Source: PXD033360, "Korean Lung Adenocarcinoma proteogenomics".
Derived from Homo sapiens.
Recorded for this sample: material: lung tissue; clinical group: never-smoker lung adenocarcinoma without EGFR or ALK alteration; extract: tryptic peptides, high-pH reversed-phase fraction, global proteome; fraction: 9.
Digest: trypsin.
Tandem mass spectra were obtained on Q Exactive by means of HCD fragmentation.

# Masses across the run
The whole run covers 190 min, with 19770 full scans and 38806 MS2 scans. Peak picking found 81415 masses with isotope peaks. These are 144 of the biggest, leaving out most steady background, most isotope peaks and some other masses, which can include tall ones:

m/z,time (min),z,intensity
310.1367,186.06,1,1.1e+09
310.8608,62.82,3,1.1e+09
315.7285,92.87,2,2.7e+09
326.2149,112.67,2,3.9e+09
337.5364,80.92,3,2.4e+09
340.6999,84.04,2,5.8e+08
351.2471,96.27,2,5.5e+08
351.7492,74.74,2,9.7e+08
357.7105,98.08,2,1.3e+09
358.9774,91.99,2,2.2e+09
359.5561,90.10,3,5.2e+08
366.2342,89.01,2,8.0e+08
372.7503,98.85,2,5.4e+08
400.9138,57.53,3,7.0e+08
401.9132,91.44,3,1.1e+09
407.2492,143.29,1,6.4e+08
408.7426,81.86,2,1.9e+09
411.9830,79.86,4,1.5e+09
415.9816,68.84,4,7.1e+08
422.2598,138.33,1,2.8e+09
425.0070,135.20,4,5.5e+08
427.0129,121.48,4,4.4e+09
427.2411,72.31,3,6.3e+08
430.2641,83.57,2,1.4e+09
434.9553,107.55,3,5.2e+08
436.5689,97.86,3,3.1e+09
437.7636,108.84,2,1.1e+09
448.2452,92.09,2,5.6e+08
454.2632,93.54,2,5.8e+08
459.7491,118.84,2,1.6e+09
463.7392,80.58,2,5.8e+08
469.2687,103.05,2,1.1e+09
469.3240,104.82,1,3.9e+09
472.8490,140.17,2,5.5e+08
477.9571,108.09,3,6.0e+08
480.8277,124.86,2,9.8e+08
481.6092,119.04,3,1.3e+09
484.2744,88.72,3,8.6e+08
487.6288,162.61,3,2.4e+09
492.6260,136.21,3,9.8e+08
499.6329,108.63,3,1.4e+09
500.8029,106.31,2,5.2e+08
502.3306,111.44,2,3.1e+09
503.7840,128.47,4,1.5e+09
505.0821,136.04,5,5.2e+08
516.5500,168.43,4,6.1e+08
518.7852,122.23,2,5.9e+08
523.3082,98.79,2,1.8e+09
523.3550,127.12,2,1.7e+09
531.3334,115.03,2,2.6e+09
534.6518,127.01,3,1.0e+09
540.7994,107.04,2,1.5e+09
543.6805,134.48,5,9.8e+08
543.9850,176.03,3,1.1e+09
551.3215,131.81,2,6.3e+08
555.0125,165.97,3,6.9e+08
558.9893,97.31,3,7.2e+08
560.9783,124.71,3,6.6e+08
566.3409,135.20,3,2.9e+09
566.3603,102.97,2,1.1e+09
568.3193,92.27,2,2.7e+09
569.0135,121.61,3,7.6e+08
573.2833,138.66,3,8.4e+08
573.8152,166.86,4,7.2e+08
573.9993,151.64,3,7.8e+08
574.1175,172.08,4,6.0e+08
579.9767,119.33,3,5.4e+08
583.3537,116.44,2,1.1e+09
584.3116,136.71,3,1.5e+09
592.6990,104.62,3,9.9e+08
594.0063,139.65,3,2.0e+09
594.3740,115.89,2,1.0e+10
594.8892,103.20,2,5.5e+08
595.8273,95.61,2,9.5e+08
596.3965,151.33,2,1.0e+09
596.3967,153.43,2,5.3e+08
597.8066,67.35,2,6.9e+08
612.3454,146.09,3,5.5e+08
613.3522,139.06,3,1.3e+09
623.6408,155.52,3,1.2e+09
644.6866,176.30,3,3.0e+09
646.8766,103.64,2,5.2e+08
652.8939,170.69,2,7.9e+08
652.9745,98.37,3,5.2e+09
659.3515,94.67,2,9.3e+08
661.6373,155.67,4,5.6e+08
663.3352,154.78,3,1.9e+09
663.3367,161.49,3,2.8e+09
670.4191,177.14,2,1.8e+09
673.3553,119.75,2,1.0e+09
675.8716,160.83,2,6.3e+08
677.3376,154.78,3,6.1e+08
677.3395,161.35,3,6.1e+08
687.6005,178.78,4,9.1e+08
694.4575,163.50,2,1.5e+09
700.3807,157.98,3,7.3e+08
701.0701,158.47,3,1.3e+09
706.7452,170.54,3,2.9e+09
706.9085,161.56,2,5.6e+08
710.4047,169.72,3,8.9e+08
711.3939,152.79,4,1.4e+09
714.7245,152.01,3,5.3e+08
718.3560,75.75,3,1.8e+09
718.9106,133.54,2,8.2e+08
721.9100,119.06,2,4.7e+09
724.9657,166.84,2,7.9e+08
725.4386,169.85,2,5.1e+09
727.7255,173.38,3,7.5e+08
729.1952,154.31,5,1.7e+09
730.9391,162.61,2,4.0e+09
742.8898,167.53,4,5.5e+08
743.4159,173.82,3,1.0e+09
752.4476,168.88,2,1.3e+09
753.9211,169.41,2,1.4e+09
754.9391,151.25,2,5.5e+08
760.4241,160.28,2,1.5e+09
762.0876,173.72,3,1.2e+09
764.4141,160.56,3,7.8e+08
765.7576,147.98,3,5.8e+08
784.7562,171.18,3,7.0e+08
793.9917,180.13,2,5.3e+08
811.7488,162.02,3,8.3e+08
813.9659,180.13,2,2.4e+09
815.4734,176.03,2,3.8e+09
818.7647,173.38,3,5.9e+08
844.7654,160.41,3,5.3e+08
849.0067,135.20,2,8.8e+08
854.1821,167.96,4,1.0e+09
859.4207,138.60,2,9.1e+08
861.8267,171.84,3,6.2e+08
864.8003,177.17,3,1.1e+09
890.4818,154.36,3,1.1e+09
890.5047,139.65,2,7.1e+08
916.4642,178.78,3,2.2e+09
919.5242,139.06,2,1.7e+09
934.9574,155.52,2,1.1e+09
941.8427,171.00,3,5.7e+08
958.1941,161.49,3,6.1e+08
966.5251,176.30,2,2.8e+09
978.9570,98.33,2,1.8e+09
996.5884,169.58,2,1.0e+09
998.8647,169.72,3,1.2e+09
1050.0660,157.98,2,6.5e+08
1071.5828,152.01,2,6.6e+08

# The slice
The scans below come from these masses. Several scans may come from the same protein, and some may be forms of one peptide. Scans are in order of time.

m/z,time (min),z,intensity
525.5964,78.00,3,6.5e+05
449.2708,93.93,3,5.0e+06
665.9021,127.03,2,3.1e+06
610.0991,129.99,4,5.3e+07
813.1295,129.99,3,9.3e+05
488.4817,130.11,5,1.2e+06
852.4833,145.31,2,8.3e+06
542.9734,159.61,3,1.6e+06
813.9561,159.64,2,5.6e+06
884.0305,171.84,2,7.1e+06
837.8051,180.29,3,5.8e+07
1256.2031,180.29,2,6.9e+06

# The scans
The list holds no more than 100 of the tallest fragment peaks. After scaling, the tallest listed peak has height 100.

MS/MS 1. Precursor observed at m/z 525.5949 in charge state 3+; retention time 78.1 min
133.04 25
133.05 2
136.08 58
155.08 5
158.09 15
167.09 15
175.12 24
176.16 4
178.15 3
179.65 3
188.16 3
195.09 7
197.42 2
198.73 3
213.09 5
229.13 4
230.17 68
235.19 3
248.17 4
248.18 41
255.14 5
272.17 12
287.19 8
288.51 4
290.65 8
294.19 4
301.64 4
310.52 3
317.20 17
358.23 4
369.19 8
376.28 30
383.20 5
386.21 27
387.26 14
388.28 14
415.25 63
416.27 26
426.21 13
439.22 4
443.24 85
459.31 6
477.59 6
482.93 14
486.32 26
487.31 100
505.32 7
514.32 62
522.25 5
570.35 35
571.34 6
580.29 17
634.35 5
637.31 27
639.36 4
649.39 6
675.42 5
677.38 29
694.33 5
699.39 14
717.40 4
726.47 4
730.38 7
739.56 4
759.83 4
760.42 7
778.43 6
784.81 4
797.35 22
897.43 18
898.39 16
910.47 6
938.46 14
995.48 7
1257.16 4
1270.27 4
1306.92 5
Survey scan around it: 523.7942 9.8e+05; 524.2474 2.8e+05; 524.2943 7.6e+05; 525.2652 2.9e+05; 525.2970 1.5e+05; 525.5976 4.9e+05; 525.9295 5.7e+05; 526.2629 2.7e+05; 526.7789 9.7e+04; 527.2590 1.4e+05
Best candidate: (tmt)-GQVYTC(cam)GHGPGGR
Conf.: 99%
Close rivals: none in contention
From: Inhibitor of Bruton tyrosine kinase (IBTK, Q9P2D0)
What each peak is:
- C(cam) immonium, 133.04
- Y immonium, 136.08
- int GP, 155.08
- y1-NH3, 158.09
- int GH-CO, 167.09
- y1, 175.12
- int GH, 195.09
- intact tag, 230.17
- b1, 287.19
- y6++, 290.65
- y4-NH3, 369.19
- y4, 386.21
- a2, 387.26
- b2, 415.25
- y5-NH3, 426.21
- y5, 443.24
- a3, 486.32
- b3, 514.32
- y6, 580.29
- y7, 637.31
- a4, 649.39
- b4, 677.38
- b5-H2O, 760.42
- b5, 778.43
- y8, 797.35
- y9, 898.39
- a6, 910.47
- b6, 938.46
- b7, 995.48

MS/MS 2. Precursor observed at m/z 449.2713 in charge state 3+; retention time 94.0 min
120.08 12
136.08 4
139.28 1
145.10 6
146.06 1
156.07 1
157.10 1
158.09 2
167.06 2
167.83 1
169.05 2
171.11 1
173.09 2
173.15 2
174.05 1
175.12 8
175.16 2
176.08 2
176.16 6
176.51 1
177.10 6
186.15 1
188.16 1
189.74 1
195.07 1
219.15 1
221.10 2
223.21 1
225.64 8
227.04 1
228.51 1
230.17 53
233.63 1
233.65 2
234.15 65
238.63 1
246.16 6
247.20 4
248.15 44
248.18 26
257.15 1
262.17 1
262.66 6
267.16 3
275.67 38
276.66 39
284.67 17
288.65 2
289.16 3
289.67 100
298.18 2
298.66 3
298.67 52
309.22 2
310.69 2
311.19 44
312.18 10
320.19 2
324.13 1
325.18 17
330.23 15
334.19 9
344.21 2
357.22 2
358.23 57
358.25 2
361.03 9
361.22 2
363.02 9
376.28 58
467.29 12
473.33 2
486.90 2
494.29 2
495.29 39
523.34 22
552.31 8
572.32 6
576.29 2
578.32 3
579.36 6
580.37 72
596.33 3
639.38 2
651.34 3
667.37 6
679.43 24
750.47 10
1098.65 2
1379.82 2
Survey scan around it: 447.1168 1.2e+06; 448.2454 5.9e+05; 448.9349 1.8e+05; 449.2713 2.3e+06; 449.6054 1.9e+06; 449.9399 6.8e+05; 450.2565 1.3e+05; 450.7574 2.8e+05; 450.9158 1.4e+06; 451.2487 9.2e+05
Best candidate: (tmt)-QHTAVGFK(tmt)
Conf.: 99%
Close rivals: none in contention
From: 26S proteasome non-ATPase regulatory subunit 3 (PSMD3, O43242)
What each peak is:
- F immonium, 120.08
- int TA-CO, 145.10
- int VG, 157.10
- int AV, 171.11
- int TA, 173.09
- intact tag, 230.17
- b2++, 248.15
- y2++, 262.17
- b3-H2O++, 289.67
- b3++, 298.67
- b4-H2O++, 325.18
- a1, 330.23
- b4++, 334.19
- b1, 358.23
- y1, 376.28
- a2, 467.29
- b2, 495.29
- y2, 523.34
- b3-H2O, 578.32
- y3, 580.37
- b3, 596.33
- a4, 639.38
- b4, 667.37
- y4, 679.43
- y5, 750.47

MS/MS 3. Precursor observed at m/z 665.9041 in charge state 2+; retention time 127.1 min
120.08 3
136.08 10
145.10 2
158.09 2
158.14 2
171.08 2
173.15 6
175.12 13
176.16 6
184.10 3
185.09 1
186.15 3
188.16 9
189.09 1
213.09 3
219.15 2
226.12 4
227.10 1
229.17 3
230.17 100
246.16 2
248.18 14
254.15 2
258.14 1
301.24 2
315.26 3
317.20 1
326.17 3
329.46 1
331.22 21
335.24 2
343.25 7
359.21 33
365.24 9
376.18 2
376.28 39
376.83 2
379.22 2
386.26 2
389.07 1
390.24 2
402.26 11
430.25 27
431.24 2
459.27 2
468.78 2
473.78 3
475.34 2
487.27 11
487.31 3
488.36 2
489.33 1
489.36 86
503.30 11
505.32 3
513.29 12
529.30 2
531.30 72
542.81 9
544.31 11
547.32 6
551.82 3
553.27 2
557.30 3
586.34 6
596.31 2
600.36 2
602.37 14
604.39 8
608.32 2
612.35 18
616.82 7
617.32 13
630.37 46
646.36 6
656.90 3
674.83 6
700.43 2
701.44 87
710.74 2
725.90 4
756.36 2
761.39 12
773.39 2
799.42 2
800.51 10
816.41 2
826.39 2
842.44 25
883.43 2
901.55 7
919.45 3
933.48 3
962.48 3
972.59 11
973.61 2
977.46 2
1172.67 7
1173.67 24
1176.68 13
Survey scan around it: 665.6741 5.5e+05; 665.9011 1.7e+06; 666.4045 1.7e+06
Best candidate: (tmt)-EATVPDLK(tmt)
Conf.: 99%
Close rivals: none in contention
From: Iodotyrosine deiodinase 1 (IYD, Q6PHW0)
What each peak is:
- int PD-CO, 185.09
- int PD, 213.09
- intact tag, 230.17
- int PDL, 326.17
- a1, 331.22
- b1, 359.21
- y1, 376.28
- a2, 402.26
- b2, 430.25
- y2, 489.36
- a3, 503.30
- b3-H2O, 513.29
- b3, 531.30
- a4, 602.37
- y3, 604.39
- b4-H2O, 612.35
- b4, 630.37
- precursor-H2O++, 656.90
- y4, 701.44
- y5, 800.51
- b6, 842.44
- y6, 901.55
- y7, 972.59

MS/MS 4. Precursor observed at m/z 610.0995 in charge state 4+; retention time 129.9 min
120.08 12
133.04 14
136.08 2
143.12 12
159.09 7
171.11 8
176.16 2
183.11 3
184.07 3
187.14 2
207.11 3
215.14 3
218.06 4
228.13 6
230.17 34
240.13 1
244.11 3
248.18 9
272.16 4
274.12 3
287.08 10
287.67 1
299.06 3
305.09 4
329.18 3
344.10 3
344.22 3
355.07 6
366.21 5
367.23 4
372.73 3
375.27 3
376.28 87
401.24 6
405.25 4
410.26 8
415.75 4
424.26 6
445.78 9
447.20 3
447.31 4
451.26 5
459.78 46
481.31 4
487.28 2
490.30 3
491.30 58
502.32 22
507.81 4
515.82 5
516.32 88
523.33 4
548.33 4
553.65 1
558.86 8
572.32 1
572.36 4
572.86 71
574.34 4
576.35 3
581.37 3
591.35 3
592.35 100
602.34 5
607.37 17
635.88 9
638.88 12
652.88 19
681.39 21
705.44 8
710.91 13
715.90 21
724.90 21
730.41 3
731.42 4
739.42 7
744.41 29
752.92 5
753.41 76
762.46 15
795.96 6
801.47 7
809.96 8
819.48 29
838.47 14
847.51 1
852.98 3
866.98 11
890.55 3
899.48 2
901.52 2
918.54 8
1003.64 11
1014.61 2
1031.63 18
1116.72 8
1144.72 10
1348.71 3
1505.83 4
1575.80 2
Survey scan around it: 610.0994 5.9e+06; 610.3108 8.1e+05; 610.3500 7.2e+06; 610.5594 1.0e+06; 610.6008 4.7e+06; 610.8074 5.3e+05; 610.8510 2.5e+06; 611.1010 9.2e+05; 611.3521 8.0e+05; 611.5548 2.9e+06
Best candidate: (tmt)-HRPQVAIIC(cam)GSGLGGLTDK(tmt)
Conf.: 99%
Close rivals: none in contention
From: Purine nucleoside phosphorylase (PNP, P00491)
What each peak is:
- C(cam) immonium, 133.04
- int VA-CO, 143.12
- int VA, 171.11
- int LT-CO, 187.14
- int LT, 215.14
- int C(cam)G, 218.06
- int QV, 228.13
- intact tag, 230.17
- int GLT, 272.16
- int IC(cam), 274.12
- int C(cam)GS-H2O, 287.08
- y3-H2O++, 287.67
- int C(cam)GS, 305.09
- int GGLT, 329.18
- y4-H2O++, 344.22
- b4-NH3++, 366.21
- b1, 367.23
- y5-H2O++, 372.73
- y1, 376.28
- y6-H2O++, 401.24
- b5-NH3++, 415.75
- b5++, 424.26
- b6-NH3++, 451.26
- b6++, 459.78
- y2, 491.30
- b7-NH3++, 507.81
- b7++, 516.32
- b2, 523.33
- b8++, 572.86
- y3-H2O, 574.34
- y3, 592.35
- b9++, 652.88
- b10++, 681.39
- y4, 705.44
- b11-H2O++, 715.90
- b11++, 724.90
- b4-NH3, 731.42
- b12-H2O++, 744.41
- b12++, 753.41
- y5, 762.46
- y6-H2O, 801.47
- b13++, 809.96
- y6, 819.48
- b14++, 838.47
- b5, 847.51
- b15++, 866.98
- a6, 890.55
- b6-NH3, 901.52
- b6, 918.54
- a7, 1003.64
- b7-NH3, 1014.61
- b7, 1031.63
- a8, 1116.72
- b8, 1144.72
- b12, 1505.83

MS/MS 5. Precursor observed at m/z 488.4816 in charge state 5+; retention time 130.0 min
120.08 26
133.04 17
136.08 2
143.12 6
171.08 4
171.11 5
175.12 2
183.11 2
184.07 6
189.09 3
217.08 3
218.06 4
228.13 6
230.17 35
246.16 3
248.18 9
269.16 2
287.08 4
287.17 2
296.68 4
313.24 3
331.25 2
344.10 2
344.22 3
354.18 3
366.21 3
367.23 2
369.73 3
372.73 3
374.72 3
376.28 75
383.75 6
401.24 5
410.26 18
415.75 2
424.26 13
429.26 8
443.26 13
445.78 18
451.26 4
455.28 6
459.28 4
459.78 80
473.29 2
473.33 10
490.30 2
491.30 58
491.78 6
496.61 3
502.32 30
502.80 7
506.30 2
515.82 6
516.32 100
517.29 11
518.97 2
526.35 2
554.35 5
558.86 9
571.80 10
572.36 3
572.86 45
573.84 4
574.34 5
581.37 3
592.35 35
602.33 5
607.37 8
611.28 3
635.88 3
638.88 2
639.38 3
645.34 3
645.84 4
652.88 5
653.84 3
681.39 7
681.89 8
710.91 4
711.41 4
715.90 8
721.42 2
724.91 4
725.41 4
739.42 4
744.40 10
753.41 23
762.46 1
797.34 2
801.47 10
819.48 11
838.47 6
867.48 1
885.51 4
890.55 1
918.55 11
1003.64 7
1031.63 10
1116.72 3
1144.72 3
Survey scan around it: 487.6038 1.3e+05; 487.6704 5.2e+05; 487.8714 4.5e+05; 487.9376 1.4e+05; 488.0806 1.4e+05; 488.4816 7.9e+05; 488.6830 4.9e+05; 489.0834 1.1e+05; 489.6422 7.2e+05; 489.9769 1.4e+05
Best candidate: (tmt)-HRPQVAIIC(cam)GSGLGGLTDK(tmt) selected as M+1
Conf.: 99%
Close rivals: none in contention
From: Purine nucleoside phosphorylase (PNP, P00491)
What each peak is:
- C(cam) immonium, 133.04
- int VA-CO, 143.12
- int VA, 171.11
- int TD-CO, 189.09
- int TD, 217.08
- int C(cam)G, 218.06
- int QV, 228.13
- intact tag, 230.17
- y2++, 246.16
- y3++, 296.68
- y4-H2O++, 344.22
- b4-NH3++, 366.21
- b1, 367.23
- y5-H2O++, 372.73
- b4++, 374.72
- y1, 376.28
- y6-H2O++, 401.24
- b5-NH3++, 415.75
- b5++, 424.26
- b6-NH3++, 451.26
- b6++, 459.78
- y2-H2O, 473.29
- y2, 491.30
- b2-NH3, 506.30
- b7++, 516.32
- b8++, 572.86
- y3-H2O, 574.34
- y3, 592.35
- b9++, 652.88
- b10++, 681.39
- b10++ isotope, 681.89
- b11-H2O++, 715.90
- b11++, 724.91
- b11++ isotope, 725.41
- b12-H2O++, 744.40
- b12++, 753.41
- y5, 762.46
- y6-H2O, 801.47
- y6, 819.48
- b14++, 838.47
- a6, 890.55
- b6, 918.55
- a7, 1003.64
- b7, 1031.63
- a8, 1116.72
- b8, 1144.72

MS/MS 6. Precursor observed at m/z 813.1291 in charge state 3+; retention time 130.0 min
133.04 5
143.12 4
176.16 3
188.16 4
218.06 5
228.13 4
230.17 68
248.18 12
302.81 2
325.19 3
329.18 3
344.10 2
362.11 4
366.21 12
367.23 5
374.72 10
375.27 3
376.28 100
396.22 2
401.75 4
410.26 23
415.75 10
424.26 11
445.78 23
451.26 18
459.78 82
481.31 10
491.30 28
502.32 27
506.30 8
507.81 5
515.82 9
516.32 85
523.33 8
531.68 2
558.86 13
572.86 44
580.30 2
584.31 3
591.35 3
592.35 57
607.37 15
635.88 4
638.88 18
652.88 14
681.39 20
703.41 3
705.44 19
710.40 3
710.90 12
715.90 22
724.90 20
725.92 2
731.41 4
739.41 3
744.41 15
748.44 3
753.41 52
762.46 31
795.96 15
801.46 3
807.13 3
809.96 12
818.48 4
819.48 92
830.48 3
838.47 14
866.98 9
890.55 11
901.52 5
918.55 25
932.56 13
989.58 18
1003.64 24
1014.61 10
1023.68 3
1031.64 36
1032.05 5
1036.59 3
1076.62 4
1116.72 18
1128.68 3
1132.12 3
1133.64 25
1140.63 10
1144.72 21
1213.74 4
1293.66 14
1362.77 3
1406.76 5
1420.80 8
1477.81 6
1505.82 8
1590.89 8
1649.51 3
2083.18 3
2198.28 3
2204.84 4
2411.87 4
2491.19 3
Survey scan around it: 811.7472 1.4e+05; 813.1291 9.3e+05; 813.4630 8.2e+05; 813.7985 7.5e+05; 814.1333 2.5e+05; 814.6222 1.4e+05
Same neutral mass as scan 4, in a different charge state and at about the same time. The peaks in common include that scan's b14++, b15++, y1, y2, y3, y4, y5 and y6.
Best candidate: (tmt)-HRPQVAIIC(cam)GSGLGGLTDK(tmt)
Conf.: 99%
Close rivals: none in contention
From: Purine nucleoside phosphorylase (PNP, P00491)
What each peak is:
- C(cam) immonium, 133.04
- int C(cam)G, 218.06
- int QV, 228.13
- intact tag, 230.17
- int PQV, 325.19
- int GGLT, 329.18
- int C(cam)GSG, 362.11
- b4-NH3++, 366.21
- b1, 367.23
- b4++, 374.72
- y1, 376.28
- int PQVA, 396.22
- b5-NH3++, 415.75
- b5++, 424.26
- b6-NH3++, 451.26
- b6++, 459.78
- y2, 491.30
- b2-NH3, 506.30
- b7-NH3++, 507.81
- b7++, 516.32
- b2, 523.33
- b8++, 572.86
- y3, 592.35
- b9++, 652.88
- b10++, 681.39
- y4, 705.44
- b11-H2O++, 715.90
- b11++, 724.90
- b4-NH3, 731.41
- b12-H2O++, 744.41
- b4, 748.44
- b12++, 753.41
- y5, 762.46
- y6-H2O, 801.46
- precursor-H2O+++, 807.13
- b13++, 809.96
- y6, 819.48
- b5-NH3, 830.48
- b14++, 838.47
- b15++, 866.98
- a6, 890.55
- b6-NH3, 901.52
- b6, 918.55
- y7, 932.56
- y8, 989.58
- a7, 1003.64
- b7-NH3, 1014.61
- b7, 1031.64
- y9, 1076.62
- a8, 1116.72
- y10, 1133.64
- b8, 1144.72
- y11, 1293.66
- y12, 1406.76
- b12, 1505.82

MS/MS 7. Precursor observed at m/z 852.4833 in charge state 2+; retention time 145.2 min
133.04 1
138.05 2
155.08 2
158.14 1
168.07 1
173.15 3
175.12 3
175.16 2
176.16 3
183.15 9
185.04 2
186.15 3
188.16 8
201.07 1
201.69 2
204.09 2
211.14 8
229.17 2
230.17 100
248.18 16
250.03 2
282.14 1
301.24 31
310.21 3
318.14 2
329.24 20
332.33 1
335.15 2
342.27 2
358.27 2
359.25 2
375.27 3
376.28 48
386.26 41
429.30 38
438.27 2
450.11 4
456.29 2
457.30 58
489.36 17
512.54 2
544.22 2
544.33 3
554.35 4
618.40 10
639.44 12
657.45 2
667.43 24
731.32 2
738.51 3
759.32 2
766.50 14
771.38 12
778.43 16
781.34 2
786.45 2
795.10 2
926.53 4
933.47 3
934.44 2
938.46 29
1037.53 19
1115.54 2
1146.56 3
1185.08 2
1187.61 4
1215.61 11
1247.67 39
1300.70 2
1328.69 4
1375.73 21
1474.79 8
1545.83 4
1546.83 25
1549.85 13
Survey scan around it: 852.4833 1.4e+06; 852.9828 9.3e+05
Best candidate: (tmt)-VGAPLVC(cam)C(cam)EIK(tmt)
Conf.: 99%
Close rivals: none in contention
From: Fatty acid CoA ligase Acsl3 (ACSL3, O95573)
What each peak is:
- C(cam) immonium, 133.04
- int PL-CO, 183.15
- int PL, 211.14
- intact tag, 230.17
- a1, 301.24
- int PLV, 310.21
- b1, 329.24
- a2, 358.27
- y1-NH3, 359.25
- y1, 376.28
- b2, 386.26
- a3, 429.30
- int C(cam)C(cam)E, 450.11
- b3, 457.30
- y2, 489.36
- b4, 554.35
- y3, 618.40
- a5, 639.44
- b5, 667.43
- a6, 738.51
- int PLVC(cam)C(cam)E, 759.32
- b6, 766.50
- y4, 778.43
- b7, 926.53
- y5, 938.46
- y6, 1037.53
- a9, 1187.61
- b9, 1215.61
- y8, 1247.67
- y9-H2O, 1300.70
- b10, 1328.69
- y10, 1375.73

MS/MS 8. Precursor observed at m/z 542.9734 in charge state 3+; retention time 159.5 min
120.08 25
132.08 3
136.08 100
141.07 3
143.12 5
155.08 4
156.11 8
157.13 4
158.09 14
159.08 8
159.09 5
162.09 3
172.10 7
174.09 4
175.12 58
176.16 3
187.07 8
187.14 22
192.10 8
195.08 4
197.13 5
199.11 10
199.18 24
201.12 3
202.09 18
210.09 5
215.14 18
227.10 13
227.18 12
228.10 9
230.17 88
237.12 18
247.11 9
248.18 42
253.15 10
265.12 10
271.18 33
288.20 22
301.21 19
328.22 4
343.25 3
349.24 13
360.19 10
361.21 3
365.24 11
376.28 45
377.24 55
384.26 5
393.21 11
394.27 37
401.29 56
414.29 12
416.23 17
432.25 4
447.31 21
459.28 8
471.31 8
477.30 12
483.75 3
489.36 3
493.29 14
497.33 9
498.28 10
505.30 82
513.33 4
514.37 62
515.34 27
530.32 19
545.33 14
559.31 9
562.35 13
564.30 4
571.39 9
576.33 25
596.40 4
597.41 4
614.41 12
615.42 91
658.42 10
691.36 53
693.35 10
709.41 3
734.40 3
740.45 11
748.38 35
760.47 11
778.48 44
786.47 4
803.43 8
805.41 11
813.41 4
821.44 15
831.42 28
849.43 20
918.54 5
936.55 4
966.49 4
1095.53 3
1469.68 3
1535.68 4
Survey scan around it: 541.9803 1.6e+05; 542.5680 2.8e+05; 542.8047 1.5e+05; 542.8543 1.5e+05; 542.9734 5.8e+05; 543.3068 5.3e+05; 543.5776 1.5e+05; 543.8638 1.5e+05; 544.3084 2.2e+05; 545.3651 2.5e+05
Best candidate: (tmt)-FQADGTYTLIIR
Conf.: 99%
Close rivals: none in contention
From: 26S proteasome non-ATPase regulatory subunit 3 (PSMD3, O43242)
What each peak is:
- F immonium, 120.08
- Y immonium, 136.08
- int GT-H2O, 141.07
- y1-NH3, 158.09
- int GT, 159.08
- y1, 175.12
- int AD, 187.07
- int TL-CO, 187.14
- int TL-H2O, 197.13
- int LI-CO, 199.18
- int TL, 215.14
- int LI, 227.18
- intact tag, 230.17
- int TY-CO, 237.12
- int TY-H2O, 247.11
- int TY, 265.12
- y2-NH3, 271.18
- y2, 288.20
- int TLI, 328.22
- a1, 349.24
- b1, 377.24
- y3-NH3, 384.26
- y3, 401.29
- a2, 477.30
- b2, 505.30
- y4, 514.37
- b3-NH3, 559.31
- b3, 576.33
- y5-H2O, 597.41
- y5, 615.42
- b4, 691.36
- b5, 748.38
- y6-H2O, 760.47
- y6, 778.48
- b6-H2O, 831.42
- b6, 849.43
- y8-H2O, 918.54
- y8, 936.55
- b8-H2O, 1095.53

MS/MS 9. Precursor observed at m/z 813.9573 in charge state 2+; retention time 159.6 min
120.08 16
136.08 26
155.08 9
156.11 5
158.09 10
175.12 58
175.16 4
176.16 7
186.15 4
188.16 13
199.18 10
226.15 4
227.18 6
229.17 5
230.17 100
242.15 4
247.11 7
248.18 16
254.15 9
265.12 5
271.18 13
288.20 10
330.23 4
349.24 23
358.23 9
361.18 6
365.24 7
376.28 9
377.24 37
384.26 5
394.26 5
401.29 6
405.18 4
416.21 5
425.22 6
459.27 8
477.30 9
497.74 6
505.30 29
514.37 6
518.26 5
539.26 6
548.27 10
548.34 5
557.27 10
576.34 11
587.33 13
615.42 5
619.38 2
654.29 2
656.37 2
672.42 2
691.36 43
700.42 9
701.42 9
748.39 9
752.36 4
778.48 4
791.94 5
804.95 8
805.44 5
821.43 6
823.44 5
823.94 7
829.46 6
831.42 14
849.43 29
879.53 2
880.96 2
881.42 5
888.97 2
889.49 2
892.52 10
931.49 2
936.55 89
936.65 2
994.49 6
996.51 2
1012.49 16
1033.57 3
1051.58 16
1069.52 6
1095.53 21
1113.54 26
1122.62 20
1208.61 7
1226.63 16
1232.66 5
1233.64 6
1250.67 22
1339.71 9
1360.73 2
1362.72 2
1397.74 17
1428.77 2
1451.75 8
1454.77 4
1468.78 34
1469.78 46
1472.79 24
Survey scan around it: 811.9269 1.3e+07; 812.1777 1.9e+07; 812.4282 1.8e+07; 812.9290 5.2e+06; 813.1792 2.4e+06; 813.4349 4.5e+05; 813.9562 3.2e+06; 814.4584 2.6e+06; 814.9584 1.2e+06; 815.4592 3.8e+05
The same neutral mass as scan 8, at another charge and at about the same time. Recurring here: that scan's b6, y1, y2, y3, y4, y5, y6 and y8.
Best candidate: (tmt)-FQADGTYTLIIR
Conf.: 99%
Close rivals: none in contention
From: 26S proteasome non-ATPase regulatory subunit 3 (PSMD3, O43242)
What each peak is:
- F immonium, 120.08
- Y immonium, 136.08
- y1-NH3, 158.09
- y1, 175.12
- int LI-CO, 199.18
- int LI, 227.18
- intact tag, 230.17
- int TY-H2O, 247.11
- int TY, 265.12
- y2-NH3, 271.18
- y2, 288.20
- a1, 349.24
- b1, 377.24
- y3-NH3, 384.26
- y3, 401.29
- a2, 477.30
- b2, 505.30
- y4, 514.37
- a3, 548.34
- b3, 576.34
- y5, 615.42
- b4, 691.36
- b5, 748.39
- y6, 778.48
- precursor-H2O++, 804.95
- precursor-NH3++, 805.44
- a6, 821.43
- b6-H2O, 831.42
- b6, 849.43
- y7, 879.53
- y8, 936.55
- b7, 1012.49
- y9-H2O, 1033.57
- y9, 1051.58
- b8-H2O, 1095.53
- b8, 1113.54
- y10, 1122.62
- b9-H2O, 1208.61
- b9, 1226.63
- y11-H2O, 1232.66
- y11-NH3, 1233.64
- y11, 1250.67
- b10, 1339.71

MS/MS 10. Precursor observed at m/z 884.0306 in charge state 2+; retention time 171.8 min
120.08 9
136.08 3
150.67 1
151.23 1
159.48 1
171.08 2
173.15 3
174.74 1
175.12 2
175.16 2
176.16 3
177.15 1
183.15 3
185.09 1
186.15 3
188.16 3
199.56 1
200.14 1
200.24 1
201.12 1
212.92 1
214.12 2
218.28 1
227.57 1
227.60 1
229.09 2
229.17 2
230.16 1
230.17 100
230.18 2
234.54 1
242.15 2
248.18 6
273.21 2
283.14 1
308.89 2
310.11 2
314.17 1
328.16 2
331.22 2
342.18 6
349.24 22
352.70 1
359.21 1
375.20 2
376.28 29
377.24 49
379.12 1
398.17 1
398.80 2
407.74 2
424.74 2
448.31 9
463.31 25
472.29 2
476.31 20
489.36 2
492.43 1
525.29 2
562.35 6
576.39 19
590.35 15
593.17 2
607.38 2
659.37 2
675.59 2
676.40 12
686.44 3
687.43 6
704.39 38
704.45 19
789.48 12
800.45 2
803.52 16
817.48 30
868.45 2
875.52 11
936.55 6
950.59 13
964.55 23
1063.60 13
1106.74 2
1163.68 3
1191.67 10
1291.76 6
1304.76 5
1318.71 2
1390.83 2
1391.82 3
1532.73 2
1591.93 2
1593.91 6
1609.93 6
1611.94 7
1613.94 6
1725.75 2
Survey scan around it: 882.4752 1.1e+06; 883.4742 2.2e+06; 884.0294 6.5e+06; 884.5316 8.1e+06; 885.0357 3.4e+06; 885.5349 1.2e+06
Best candidate: (tmt)-FVNNLFVQLSK(tmt)
Conf.: 99%
Close rivals: none in contention
From: Rho GTPase-activating protein 5 (ARHGAP5, Q13017)
What each peak is:
- F immonium, 120.08
- int LS, 201.12
- int VN, 214.12
- int NN, 229.09
- intact tag, 230.17
- int QL, 242.15
- int VNN, 328.16
- int NNL, 342.18
- a1, 349.24
- int NLF, 375.20
- y1, 376.28
- b1, 377.24
- a2, 448.31
- y2, 463.31
- b2, 476.31
- a3, 562.35
- y3, 576.39
- b3, 590.35
- a4, 676.40
- y4-H2O, 686.44
- y4-NH3, 687.43
- b4, 704.39
- y4, 704.45
- a5, 789.48
- b5-NH3, 800.45
- y5, 803.52
- b5, 817.48
- precursor-NH3++, 875.52
- a6, 936.55
- y6, 950.59
- b6, 964.55
- b7, 1063.60
- a8, 1163.68
- b8, 1191.67
- y9, 1291.76
- b9, 1304.76
- y10, 1390.83

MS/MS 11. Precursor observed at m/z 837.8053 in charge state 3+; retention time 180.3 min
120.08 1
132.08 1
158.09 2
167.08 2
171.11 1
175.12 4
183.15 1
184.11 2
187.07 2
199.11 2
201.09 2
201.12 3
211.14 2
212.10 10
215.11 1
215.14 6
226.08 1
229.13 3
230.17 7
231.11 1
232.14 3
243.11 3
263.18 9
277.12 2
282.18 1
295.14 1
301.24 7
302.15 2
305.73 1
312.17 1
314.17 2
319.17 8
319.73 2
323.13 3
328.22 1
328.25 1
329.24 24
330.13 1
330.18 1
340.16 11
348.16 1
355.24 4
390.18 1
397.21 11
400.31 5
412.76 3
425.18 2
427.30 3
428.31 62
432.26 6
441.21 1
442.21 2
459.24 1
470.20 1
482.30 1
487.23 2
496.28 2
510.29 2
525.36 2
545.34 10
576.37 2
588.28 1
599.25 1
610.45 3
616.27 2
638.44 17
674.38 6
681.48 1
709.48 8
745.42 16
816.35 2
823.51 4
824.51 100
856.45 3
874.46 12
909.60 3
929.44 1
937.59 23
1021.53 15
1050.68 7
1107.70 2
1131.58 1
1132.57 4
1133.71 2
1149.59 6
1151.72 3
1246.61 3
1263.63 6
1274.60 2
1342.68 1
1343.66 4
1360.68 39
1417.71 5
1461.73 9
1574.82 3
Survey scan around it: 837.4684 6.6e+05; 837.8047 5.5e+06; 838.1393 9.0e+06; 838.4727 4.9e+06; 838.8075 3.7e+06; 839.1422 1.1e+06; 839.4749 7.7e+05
Best candidate: (tmt)-VVPLADIITPNQFEAELLSGR
Conf.: 99%
Close rivals: none in contention
From: Pyridoxal kinase (PDXK, O00764)
What each peak is:
- F immonium, 120.08
- y1-NH3, 158.09
- int TP-CO, 171.11
- y1, 175.12
- int PL-CO, 183.15
- int PN-CO, 184.11
- int AD, 187.07
- int TP, 199.11
- int EA, 201.09
- int LS, 201.12
- int PL, 211.14
- int PN, 212.10
- y2-NH3, 215.11
- int IT, 215.14
- intact tag, 230.17
- y2, 232.14
- int NQ, 243.11
- int FE, 277.12
- int PLA, 282.18
- a1, 301.24
- y3-NH3, 302.15
- int AEL, 314.17
- y3, 319.17
- b1, 329.24
- int EAE, 330.13
- int PNQ, 340.16
- int FEA, 348.16
- int NQF, 390.18
- int PLAD, 397.21
- a2, 400.31
- b2, 428.31
- y4, 432.26
- int TPNQ, 441.21
- int PNQF, 487.23
- int PLADI, 510.29
- b3, 525.36
- y5, 545.34
- a4, 610.45
- int PNQFE, 616.27
- b4, 638.44
- y6, 674.38
- a5, 681.48
- b5, 709.48
- y7, 745.42
- b6, 824.51
- y8-H2O, 856.45
- y8, 874.46
- a7, 909.60
- b7, 937.59
- y9, 1021.53
- b8, 1050.68
- y10-H2O, 1131.58
- y10-NH3, 1132.57
- b9-H2O, 1133.71
- y10, 1149.59
- b9, 1151.72
- y11-NH3, 1246.61
- y11, 1263.63
- y12-H2O, 1342.68
- y12-NH3, 1343.66
- y12, 1360.68
- y13, 1461.73
- y14, 1574.82

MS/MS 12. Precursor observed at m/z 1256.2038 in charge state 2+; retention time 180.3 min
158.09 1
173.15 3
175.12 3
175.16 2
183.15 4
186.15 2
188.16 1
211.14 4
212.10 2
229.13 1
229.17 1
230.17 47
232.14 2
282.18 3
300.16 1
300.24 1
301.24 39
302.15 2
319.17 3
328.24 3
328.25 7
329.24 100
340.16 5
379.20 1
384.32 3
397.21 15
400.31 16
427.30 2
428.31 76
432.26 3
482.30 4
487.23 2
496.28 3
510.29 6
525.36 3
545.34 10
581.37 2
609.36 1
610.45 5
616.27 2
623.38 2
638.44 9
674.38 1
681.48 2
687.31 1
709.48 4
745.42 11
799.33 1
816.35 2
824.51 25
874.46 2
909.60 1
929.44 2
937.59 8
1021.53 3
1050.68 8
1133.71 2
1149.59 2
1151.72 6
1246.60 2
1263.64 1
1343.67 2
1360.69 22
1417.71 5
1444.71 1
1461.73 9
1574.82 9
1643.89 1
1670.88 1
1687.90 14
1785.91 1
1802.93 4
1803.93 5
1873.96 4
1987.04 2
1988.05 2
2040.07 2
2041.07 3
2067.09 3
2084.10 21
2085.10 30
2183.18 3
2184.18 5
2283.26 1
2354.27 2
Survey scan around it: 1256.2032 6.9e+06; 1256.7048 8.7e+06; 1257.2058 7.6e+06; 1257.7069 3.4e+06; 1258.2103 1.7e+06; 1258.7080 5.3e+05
The same neutral mass as scan 11, at another charge and at about the same time. The peaks in common include scan 11's y7, y8, y9, y10, y11, y12, y13 and y14.
Best candidate: (tmt)-VVPLADIITPNQFEAELLSGR
Conf.: 99%
Close rivals: none in contention
From: Pyridoxal kinase (PDXK, O00764)
What each peak is:
- y1-NH3, 158.09
- y1, 175.12
- int PL-CO, 183.15
- int PL, 211.14
- int PN, 212.10
- intact tag, 230.17
- y2, 232.14
- int PLA, 282.18
- int LAD, 300.16
- a1, 301.24
- y3-NH3, 302.15
- y3, 319.17
- b1, 329.24
- int PNQ, 340.16
- int PLAD, 397.21
- a2, 400.31
- b2, 428.31
- y4, 432.26
- int PNQF, 487.23
- int PLADI, 510.29
- b3, 525.36
- y5, 545.34
- a4, 610.45
- int PNQFE, 616.27
- int PLADII, 623.38
- b4, 638.44
- y6, 674.38
- a5, 681.48
- int PNQFEA, 687.31
- b5, 709.48
- y7, 745.42
- b6, 824.51
- y8, 874.46
- a7, 909.60
- b7, 937.59
- y9, 1021.53
- b8, 1050.68
- b9-H2O, 1133.71
- y10, 1149.59
- b9, 1151.72
- y11-NH3, 1246.60
- y11, 1263.64
- y12-NH3, 1343.67
- y12, 1360.69
- y13-NH3, 1444.71
- y13, 1461.73
- y14, 1574.82
- y15-NH3, 1670.88
- y15, 1687.90
- y16-NH3, 1785.91
- y16, 1802.93
- y16 isotope, 1803.93
- y17, 1873.96
- y18, 1987.04
- y18 isotope, 1988.05
- y19-NH3, 2067.09
- y19, 2084.10
- y19 isotope, 2085.10
- y20, 2183.18
- y20 isotope, 2184.18

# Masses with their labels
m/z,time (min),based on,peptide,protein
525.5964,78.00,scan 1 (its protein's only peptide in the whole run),(tmt)-GQVYTC(cam)GHGPGGR,IBTK (rests on one peptide)
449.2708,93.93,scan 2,(tmt)-QHTAVGFK(tmt),PSMD3
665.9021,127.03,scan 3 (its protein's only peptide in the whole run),(tmt)-EATVPDLK(tmt),IYD (rests on one peptide)
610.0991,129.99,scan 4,(tmt)-HRPQVAIIC(cam)GSGLGGLTDK(tmt),PNP
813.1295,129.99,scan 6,(tmt)-HRPQVAIIC(cam)GSGLGGLTDK(tmt),PNP
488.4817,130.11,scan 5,(tmt)-HRPQVAIIC(cam)GSGLGGLTDK(tmt) selected as M+1,PNP
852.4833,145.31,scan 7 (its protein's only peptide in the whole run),(tmt)-VGAPLVC(cam)C(cam)EIK(tmt),ACSL3 (rests on one peptide)
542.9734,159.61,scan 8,(tmt)-FQADGTYTLIIR,PSMD3
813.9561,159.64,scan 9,(tmt)-FQADGTYTLIIR,PSMD3
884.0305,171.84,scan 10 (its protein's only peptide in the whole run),(tmt)-FVNNLFVQLSK(tmt),ARHGAP5 (rests on one peptide)
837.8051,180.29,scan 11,(tmt)-VVPLADIITPNQFEAELLSGR,PDXK
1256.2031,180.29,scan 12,(tmt)-VVPLADIITPNQFEAELLSGR,PDXK

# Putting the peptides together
- Scans 2, 8 and 9: 2 peptides of 26S proteasome non-ATPase regulatory subunit 3 (PSMD3, O43242). These scans cover residues 318-325 and 386-397 of its 534 residues.